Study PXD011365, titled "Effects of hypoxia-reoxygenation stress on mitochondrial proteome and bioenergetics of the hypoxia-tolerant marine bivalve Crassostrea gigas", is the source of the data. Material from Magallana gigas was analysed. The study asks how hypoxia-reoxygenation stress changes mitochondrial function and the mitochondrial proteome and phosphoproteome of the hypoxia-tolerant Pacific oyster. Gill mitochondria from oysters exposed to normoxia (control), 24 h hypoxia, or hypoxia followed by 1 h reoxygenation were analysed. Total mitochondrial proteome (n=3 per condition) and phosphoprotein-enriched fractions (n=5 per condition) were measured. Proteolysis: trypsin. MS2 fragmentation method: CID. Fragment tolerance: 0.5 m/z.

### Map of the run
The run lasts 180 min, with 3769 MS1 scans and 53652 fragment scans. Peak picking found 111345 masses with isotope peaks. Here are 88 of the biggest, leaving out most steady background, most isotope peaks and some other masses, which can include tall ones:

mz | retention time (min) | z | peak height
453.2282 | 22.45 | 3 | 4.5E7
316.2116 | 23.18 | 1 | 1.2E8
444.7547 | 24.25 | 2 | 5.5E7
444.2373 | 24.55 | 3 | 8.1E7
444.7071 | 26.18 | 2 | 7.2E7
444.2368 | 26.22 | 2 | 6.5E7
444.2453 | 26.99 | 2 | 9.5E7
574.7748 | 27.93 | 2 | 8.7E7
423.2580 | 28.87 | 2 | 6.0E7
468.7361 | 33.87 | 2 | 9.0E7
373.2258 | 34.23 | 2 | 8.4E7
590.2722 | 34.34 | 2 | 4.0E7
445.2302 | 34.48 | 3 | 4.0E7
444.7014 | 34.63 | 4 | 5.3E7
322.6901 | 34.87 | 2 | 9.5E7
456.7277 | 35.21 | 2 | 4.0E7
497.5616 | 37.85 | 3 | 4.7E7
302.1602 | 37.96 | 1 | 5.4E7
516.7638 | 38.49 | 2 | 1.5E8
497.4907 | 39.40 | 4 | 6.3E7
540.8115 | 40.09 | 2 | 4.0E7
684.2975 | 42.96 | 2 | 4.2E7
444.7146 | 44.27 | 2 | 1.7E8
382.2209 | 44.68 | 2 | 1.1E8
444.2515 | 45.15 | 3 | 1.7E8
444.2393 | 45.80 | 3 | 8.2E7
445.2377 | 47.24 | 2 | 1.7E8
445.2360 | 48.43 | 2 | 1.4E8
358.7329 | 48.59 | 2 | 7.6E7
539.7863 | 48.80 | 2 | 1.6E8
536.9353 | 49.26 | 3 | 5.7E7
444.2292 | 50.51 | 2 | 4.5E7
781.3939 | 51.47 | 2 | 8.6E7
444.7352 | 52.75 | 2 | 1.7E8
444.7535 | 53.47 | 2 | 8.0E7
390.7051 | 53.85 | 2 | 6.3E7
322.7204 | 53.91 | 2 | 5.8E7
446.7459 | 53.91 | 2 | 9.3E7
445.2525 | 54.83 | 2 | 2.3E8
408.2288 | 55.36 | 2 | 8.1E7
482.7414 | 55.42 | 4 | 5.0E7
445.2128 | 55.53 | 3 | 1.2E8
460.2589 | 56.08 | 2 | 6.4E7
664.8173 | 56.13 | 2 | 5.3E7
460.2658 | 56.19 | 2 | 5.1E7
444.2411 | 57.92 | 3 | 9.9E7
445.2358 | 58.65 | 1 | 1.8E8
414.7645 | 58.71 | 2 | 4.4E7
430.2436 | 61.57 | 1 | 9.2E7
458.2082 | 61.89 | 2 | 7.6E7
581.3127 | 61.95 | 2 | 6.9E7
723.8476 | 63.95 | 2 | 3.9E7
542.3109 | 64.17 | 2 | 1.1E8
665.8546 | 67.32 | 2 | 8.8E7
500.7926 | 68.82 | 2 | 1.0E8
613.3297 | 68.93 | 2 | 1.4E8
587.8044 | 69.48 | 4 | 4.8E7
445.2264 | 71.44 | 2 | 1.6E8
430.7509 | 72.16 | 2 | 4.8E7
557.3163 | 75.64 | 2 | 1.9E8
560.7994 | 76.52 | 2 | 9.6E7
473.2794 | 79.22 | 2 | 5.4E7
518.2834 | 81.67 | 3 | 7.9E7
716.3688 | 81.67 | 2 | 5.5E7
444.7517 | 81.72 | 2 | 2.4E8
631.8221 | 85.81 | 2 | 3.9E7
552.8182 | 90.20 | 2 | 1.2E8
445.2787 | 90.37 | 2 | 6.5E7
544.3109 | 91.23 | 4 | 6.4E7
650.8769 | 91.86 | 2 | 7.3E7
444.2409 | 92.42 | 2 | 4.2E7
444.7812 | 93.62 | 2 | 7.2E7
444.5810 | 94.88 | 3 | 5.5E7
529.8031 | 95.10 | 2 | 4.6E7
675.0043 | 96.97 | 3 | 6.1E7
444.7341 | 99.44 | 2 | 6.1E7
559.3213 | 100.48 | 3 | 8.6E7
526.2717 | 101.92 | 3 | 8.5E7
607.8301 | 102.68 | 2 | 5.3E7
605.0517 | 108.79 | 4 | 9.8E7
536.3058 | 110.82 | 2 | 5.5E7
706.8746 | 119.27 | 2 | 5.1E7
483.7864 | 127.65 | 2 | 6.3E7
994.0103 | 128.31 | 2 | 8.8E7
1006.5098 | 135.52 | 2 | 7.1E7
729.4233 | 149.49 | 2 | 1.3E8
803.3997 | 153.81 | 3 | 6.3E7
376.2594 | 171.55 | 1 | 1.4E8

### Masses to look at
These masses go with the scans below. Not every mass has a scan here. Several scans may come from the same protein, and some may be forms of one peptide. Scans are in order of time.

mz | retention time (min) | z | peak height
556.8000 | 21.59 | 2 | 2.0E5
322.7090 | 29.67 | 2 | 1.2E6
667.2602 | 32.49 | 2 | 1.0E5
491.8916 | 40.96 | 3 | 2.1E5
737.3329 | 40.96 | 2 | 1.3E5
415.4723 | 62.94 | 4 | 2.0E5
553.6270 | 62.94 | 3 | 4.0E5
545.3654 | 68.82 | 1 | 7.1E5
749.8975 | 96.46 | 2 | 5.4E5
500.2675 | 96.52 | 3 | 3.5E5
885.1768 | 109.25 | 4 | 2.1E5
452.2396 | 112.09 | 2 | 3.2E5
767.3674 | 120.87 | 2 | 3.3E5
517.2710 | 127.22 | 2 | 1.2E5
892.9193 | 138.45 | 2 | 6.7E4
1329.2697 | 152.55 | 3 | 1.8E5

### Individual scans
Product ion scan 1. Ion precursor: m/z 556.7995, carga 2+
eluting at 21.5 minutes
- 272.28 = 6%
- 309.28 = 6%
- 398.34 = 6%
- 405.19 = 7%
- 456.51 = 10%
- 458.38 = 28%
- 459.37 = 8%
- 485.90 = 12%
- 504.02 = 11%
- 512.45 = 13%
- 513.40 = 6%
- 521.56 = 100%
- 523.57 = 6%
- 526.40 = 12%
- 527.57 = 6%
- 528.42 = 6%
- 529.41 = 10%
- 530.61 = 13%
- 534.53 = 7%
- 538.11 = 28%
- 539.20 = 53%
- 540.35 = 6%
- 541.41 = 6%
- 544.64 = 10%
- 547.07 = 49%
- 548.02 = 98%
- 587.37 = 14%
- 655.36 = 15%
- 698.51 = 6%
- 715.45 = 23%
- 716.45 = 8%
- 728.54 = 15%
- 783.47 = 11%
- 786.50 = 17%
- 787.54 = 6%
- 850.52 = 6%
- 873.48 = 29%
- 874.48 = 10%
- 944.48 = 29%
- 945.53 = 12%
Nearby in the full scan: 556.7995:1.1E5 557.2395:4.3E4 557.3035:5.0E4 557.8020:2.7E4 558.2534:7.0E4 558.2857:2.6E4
Peptide: APASAQEPLTK
Reliability: high
Runners-up: none in contention
Protein: ATP-citrate synthase (A0A8W8J5S9, Magallana gigas)
Marked peaks:
m/z 521.56: y10^2
m/z 548.02: p-H2O^2
m/z 873.48: y8
m/z 944.48: y9
m/z 458.38: y4
m/z 715.45: y6
m/z 786.50: y7
m/z 655.36: b7
m/z 587.37: y5
m/z 512.45: y10-H2O^2
m/z 526.40: b6
m/z 945.53: y9 isotope
m/z 874.48: y8 isotope
m/z 459.37: y4 isotope
m/z 716.45: y6 isotope
m/z 698.51: y6-NH3
m/z 787.54: y7 isotope
m/z 398.34: b5
m/z 309.28: b4-H2O

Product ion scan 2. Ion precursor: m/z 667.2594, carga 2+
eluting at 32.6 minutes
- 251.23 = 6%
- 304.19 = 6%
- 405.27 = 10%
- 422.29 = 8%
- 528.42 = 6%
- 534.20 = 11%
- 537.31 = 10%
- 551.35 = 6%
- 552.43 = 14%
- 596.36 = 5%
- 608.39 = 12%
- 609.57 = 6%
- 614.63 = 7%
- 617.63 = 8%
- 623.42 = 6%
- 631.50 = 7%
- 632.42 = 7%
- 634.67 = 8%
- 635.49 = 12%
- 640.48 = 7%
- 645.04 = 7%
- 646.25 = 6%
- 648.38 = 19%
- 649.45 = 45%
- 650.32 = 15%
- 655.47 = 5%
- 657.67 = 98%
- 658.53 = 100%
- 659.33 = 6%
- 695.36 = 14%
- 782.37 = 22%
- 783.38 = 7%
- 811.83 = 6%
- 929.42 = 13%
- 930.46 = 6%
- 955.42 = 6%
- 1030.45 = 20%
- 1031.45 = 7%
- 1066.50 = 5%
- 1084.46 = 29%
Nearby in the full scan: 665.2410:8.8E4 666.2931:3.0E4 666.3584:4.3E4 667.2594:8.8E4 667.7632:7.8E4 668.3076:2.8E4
Peptide: C[+71.0371]ETFSSADSC[+57.0215]R
Reliability: medium
Runners-up: none in contention
Protein: Spinster-like protein 2 (CGI_10026002, K1QJV5, Magallana gigas), if the peptide is right
Marked peaks:
m/z 658.53: p-H2O^2
m/z 782.37: y7
m/z 1030.45: y9
m/z 552.43: b4
m/z 695.36: y6
m/z 929.42: y8
m/z 608.39: y5
m/z 534.20: b4-H2O
m/z 405.27: b3
m/z 537.31: y4
m/z 422.29: y3
m/z 1031.45: y9 isotope
m/z 783.38: y7 isotope
m/z 930.46: y8 isotope
m/z 304.19: b2
m/z 609.57: y5 isotope

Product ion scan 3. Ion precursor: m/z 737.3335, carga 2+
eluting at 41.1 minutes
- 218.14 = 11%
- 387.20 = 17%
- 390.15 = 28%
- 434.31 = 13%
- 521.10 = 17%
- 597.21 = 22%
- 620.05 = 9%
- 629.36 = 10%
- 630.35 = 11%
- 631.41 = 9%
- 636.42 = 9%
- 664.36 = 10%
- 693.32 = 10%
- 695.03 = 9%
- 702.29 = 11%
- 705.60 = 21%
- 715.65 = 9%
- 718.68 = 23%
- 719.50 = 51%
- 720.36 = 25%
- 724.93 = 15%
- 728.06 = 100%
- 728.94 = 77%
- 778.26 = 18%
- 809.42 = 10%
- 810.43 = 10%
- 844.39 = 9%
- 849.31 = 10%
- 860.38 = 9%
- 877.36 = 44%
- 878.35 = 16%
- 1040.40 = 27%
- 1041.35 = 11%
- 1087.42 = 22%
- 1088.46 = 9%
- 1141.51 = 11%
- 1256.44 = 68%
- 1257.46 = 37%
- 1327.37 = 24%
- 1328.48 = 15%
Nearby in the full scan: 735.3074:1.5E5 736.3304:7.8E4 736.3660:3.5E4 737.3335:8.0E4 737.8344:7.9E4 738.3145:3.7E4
Peptide: RDDNYNVYTDAK
Reliability: high
Runners-up: none in contention
Protein: Neutral alpha-glucosidase AB (CGI_10028648, K1RB91, Magallana gigas)
Marked peaks:
m/z 728.06: p-H2O^2
m/z 1256.44: b10
m/z 877.36: b7
m/z 1257.46: b10 isotope
m/z 1040.40: b8
m/z 1327.37: b11
m/z 597.21: y5
m/z 1087.42: y9
m/z 778.26: b6
m/z 387.20: b3
m/z 878.35: b7 isotope
m/z 1328.48: b11 isotope
m/z 434.31: y4
m/z 1041.35: b8 isotope
m/z 1141.51: b9
m/z 218.14: y2
m/z 849.31: a7
m/z 664.36: b5 or b11^2
m/z 810.43: y7
m/z 860.38: b7-NH3
m/z 1088.46: y9 isotope

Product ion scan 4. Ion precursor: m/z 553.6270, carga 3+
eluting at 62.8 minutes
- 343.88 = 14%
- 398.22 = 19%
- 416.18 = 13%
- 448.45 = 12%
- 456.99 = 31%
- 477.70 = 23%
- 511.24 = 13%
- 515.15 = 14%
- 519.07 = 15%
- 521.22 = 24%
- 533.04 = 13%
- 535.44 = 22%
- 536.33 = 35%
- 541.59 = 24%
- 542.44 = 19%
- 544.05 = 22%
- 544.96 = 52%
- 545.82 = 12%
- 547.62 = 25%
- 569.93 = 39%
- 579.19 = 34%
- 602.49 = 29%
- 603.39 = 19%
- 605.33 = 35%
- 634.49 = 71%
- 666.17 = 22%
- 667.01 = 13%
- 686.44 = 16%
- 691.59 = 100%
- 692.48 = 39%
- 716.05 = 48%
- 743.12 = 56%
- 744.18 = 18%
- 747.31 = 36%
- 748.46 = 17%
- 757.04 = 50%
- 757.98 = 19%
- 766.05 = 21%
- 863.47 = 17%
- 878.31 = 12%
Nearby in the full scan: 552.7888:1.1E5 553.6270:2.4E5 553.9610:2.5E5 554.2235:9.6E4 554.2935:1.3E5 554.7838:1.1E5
Peptide: RREPFLLPEENMK
Reliability: high
Runners-up: none in contention
Protein: Neutral alpha-glucosidase AB (CGI_10028648, K1RB91, Magallana gigas)
Marked peaks:
m/z 691.59: b11^2
m/z 634.49: b10^2
m/z 757.04: b12^2
m/z 569.93: b9^2
m/z 747.31: y6
m/z 456.99: b7^2
m/z 521.22: y4
m/z 748.46: y6 isotope
m/z 686.44: b5
m/z 343.88: b5^2

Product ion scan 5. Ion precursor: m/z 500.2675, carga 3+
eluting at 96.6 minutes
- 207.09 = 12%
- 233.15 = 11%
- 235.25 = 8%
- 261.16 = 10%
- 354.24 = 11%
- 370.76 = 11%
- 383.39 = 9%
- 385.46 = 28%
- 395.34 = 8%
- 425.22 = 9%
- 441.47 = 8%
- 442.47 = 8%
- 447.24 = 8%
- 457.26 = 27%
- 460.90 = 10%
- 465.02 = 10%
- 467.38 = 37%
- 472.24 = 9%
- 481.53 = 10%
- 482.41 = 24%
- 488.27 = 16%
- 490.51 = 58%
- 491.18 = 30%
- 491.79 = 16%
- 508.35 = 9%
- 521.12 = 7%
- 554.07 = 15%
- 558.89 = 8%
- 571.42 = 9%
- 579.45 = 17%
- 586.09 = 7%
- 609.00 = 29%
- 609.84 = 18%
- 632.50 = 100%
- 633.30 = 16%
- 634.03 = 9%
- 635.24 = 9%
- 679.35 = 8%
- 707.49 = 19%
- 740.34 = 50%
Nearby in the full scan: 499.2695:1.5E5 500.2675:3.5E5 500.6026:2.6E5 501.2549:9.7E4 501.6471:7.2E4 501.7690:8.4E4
Peptide: ANATTYGLGAAIFTK
Reliability: high
Runners-up: none in contention
Protein: Omega-crystallin (CGI_10026868, K1R266, Magallana gigas)
Marked peaks:
m/z 707.49: y7
m/z 579.45: y5
m/z 354.24: y7^2
m/z 460.90: b10^2
m/z 508.35: y4
m/z 571.42: y11^2
m/z 425.22: b9^2
m/z 679.35: b7
m/z 395.34: y3
m/z 521.12: y10^2

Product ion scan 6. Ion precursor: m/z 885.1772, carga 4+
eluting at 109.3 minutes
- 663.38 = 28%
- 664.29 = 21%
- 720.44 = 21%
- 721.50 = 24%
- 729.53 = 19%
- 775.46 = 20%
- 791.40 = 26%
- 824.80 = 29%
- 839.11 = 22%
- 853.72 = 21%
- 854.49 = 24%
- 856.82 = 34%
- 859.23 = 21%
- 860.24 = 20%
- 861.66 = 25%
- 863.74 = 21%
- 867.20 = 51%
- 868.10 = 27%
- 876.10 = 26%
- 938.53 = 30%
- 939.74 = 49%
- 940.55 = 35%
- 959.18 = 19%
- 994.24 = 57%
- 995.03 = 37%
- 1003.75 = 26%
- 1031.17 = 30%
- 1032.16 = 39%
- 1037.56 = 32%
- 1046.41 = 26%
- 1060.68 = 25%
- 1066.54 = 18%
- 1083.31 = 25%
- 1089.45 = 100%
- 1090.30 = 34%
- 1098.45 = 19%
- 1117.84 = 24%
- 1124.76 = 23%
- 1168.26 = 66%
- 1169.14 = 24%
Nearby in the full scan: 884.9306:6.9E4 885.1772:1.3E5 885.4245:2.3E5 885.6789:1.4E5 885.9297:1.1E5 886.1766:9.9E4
Peptide: DEIAKYPNASISWVQEEHKNMGAFQYVEPR via the M+1 peak
Reliability: fairly high
Runners-up: none in contention
Marked peaks:
m/z 1089.45: b10 or b28^3
m/z 1168.26: y19^2
m/z 994.24: y25^3
m/z 867.20: b23^3
m/z 938.53: y7
m/z 663.38: y5
m/z 791.40: y6
m/z 1046.41: b27^3
m/z 1060.68: y27^3
m/z 1124.76: y18^2
m/z 720.44: b6
m/z 1098.45: y28^3
m/z 1066.54: y9

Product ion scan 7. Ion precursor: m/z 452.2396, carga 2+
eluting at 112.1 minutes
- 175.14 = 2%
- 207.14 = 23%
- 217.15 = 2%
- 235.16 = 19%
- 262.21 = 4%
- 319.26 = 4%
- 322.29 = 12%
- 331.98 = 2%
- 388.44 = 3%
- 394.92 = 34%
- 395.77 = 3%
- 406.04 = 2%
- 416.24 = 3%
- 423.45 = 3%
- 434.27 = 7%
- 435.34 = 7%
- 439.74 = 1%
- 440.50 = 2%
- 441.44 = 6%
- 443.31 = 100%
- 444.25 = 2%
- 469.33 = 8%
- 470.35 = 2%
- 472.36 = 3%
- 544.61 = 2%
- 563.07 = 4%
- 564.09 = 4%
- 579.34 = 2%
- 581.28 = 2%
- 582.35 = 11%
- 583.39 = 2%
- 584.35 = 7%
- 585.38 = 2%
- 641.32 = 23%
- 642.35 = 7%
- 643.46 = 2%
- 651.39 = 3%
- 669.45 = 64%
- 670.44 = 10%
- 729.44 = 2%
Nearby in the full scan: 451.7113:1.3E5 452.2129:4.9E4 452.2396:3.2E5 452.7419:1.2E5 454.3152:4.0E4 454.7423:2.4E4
Peptide: SFSFLFR
Reliability: fairly high
Runners-up: none in contention
Protein: Failed axon connections-like protein (CGI_10004516, K1QNX0, Magallana gigas)
Marked peaks:
m/z 443.31: p-H2O^2
m/z 669.45: y5
m/z 207.14: a2
m/z 235.16: b2
m/z 322.29: y2 or b3
m/z 582.35: b5 or y4
m/z 670.44: y5 isotope
m/z 469.33: b4
m/z 435.34: y3
m/z 651.39: y5-H2O
m/z 175.14: y1
m/z 470.35: b4 isotope
m/z 217.15: b2-H2O
m/z 729.44: b6

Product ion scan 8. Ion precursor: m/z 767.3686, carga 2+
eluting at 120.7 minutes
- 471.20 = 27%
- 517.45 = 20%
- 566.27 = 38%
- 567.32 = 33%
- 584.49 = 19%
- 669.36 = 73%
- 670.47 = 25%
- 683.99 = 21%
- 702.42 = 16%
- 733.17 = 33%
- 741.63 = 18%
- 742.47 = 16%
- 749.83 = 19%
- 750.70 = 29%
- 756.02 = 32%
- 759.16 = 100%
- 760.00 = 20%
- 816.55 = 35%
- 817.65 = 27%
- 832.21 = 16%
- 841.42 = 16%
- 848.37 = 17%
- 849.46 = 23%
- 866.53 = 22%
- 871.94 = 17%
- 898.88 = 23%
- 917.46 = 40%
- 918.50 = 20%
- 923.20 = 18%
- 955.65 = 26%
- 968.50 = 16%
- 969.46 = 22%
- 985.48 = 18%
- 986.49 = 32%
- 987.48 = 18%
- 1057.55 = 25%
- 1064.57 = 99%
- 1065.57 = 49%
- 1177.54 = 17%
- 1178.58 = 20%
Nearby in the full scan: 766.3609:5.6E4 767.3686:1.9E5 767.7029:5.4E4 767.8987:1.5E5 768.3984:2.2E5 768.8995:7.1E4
Peptide: WYQAGSFQPFFR
Reliability: fairly high
Runners-up: none in contention
Protein: Neutral alpha-glucosidase AB (CGI_10028648, K1RB91, Magallana gigas)
Marked peaks:
m/z 759.16: p-NH3^2
m/z 566.27: y4
m/z 985.48: y8
m/z 841.42: y6
m/z 968.50: b8

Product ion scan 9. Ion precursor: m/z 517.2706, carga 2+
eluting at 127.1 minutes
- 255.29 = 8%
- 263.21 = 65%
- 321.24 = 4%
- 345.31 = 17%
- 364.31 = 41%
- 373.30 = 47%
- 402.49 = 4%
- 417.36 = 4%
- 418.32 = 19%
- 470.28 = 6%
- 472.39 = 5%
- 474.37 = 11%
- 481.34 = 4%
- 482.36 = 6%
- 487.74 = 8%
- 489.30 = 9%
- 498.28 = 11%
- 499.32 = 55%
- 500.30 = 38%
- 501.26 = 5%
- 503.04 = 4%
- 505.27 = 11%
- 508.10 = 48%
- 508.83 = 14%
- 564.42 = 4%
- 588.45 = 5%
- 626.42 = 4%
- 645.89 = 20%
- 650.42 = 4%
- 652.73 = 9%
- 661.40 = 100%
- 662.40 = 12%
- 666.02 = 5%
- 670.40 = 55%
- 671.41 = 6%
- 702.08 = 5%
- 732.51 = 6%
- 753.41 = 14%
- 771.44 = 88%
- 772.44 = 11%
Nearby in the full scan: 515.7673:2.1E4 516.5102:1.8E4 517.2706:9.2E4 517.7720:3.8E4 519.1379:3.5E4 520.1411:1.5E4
Peptide: GPFAPSLTPF
Reliability: high
Runners-up: none in contention
Protein: Failed axon connections-like protein (CGI_10004516, K1QNX0, Magallana gigas)
Marked peaks:
m/z 661.40: y6
m/z 771.44: b8
m/z 263.21: y2
m/z 670.40: b7
m/z 508.10: p-H2O^2
m/z 373.30: b4
m/z 364.31: y3
m/z 345.31: a4
m/z 753.41: b8-H2O
m/z 662.40: y6 isotope
m/z 772.44: b8 isotope
m/z 671.41: b7 isotope
m/z 732.51: y7
m/z 470.28: b5
m/z 564.42: y5

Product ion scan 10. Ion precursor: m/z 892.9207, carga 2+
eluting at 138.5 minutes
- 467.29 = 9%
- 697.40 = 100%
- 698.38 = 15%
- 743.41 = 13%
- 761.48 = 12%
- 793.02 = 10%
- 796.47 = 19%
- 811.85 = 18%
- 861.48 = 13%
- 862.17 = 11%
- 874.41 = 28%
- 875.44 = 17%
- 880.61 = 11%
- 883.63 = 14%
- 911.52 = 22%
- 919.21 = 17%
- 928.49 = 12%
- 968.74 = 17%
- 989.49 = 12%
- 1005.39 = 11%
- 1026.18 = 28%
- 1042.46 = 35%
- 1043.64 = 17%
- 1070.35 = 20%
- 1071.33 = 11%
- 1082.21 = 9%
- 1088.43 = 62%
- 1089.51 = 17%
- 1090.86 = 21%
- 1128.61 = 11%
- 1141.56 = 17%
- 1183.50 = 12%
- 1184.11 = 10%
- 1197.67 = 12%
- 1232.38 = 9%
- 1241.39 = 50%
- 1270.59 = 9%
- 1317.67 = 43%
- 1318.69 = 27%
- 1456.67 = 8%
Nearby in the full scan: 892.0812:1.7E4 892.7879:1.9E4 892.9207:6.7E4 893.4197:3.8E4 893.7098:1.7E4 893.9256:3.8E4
Peptide: SLQWEVMDVPFYDR
Reliability: high
Runners-up: none in contention
Protein: Uncharacterized protein (A0A8W8KZN2, Magallana gigas)
Marked peaks:
m/z 697.40: y5
m/z 1088.43: b9
m/z 1042.46: y8
m/z 874.41: b7
m/z 911.52: y7
m/z 796.47: y6
m/z 1141.56: y9
m/z 875.44: b7 isotope
m/z 1089.51: b9 isotope
m/z 1043.64: y8 isotope
m/z 698.38: y5 isotope
m/z 743.41: b6
m/z 989.49: b8
m/z 793.02: y12^2
m/z 1270.59: y10
m/z 1456.67: y11

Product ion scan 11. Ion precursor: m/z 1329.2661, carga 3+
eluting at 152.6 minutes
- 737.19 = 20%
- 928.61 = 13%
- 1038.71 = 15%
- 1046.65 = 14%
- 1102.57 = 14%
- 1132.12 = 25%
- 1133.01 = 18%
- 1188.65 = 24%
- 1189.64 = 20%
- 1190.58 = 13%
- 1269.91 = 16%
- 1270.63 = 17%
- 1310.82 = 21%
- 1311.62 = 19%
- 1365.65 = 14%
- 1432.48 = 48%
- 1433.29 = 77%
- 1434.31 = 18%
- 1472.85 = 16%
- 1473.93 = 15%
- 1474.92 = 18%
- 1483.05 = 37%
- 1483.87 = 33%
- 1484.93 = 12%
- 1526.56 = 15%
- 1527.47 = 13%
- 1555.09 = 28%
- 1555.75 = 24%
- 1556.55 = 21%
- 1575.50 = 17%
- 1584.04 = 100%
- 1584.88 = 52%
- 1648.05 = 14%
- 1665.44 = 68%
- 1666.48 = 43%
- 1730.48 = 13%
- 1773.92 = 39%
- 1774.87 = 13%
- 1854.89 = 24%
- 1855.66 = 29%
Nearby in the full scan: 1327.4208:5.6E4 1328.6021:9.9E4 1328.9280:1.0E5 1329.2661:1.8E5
Peptide: FQYSEYGGSTPDLYIWNDMNEPSVFN[+0.9840]GPEITFHK via the M+2 peak
Reliability: medium
Runners-up: FQYSEYGGSTPDLYIWNDMN[+0.9840]EPSVFNGPEITFHK via the M+2 peak (very low); FQYSEYGGSTPDLYIWN[+0.9840]DMNEPSVFNGPEITFHK via the M+2 peak (very low)
Protein: Neutral alpha-glucosidase AB (CGI_10028648, K1RB91, Magallana gigas)
Marked peaks, taking the likeliest candidate:
m/z 1584.04: y28^2
m/z 1665.44: y29^2
m/z 1432.48: y24^2
m/z 1483.05: y25^2
m/z 1555.09: y27^2
m/z 1132.12: y19^2
m/z 1188.65: y20^2
m/z 1854.89: y32^2
m/z 1269.91: y21^2
m/z 1526.56: y26^2
m/z 1102.57: b10-H2O
m/z 928.61: y8

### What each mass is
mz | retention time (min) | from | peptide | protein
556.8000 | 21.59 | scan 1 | APASAQEPLTK | ATP-citrate synthase (A0A8W8J5S9)
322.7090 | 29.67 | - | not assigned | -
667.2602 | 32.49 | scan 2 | C[+71.0371]ETFSSADSC[+57.0215]R (uncertain) | Spinster-like protein 2 (K1QJV5), if the peptide is right
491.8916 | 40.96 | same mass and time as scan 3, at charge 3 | RDDNYNVYTDAK | Neutral alpha-glucosidase AB (K1RB91)
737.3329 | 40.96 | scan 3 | RDDNYNVYTDAK | Neutral alpha-glucosidase AB (K1RB91)
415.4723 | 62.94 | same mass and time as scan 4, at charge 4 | RREPFLLPEENMK | Neutral alpha-glucosidase AB (K1RB91)
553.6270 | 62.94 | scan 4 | RREPFLLPEENMK | Neutral alpha-glucosidase AB (K1RB91)
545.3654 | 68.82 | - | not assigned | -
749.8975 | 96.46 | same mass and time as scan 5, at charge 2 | ANATTYGLGAAIFTK | Omega-crystallin (K1R266)
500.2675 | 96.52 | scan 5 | ANATTYGLGAAIFTK | Omega-crystallin (K1R266)
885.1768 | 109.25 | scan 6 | DEIAKYPNASISWVQEEHKNMGAFQYVEPR via the M+1 peak | -
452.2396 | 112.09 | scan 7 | SFSFLFR | Failed axon connections-like protein (K1QNX0)
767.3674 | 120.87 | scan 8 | WYQAGSFQPFFR | Neutral alpha-glucosidase AB (K1RB91)
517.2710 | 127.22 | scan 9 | GPFAPSLTPF | Failed axon connections-like protein (K1QNX0)
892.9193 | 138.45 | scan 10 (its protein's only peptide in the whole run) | SLQWEVMDVPFYDR | Uncharacterized protein (A0A8W8KZN2) (rests on one peptide)
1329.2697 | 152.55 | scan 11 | FQYSEYGGSTPDLYIWNDMNEPSVFN[+0.9840]GPEITFHK via the M+2 peak (uncertain) | Neutral alpha-glucosidase AB (K1RB91)

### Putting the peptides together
- Scans 3, 4, 8 and 11: 4 peptides of Neutral alpha-glucosidase AB (CGI_10028648, K1RB91, Magallana gigas). These scans cover residues 464-475, 516-549, 654-665 and 674-686 of its 934 residues.
- Scans 7 and 9: 2 peptides of Failed axon connections-like protein (CGI_10004516, K1QNX0, Magallana gigas). These scans cover residues 52-61 and 165-171 of its 263 residues.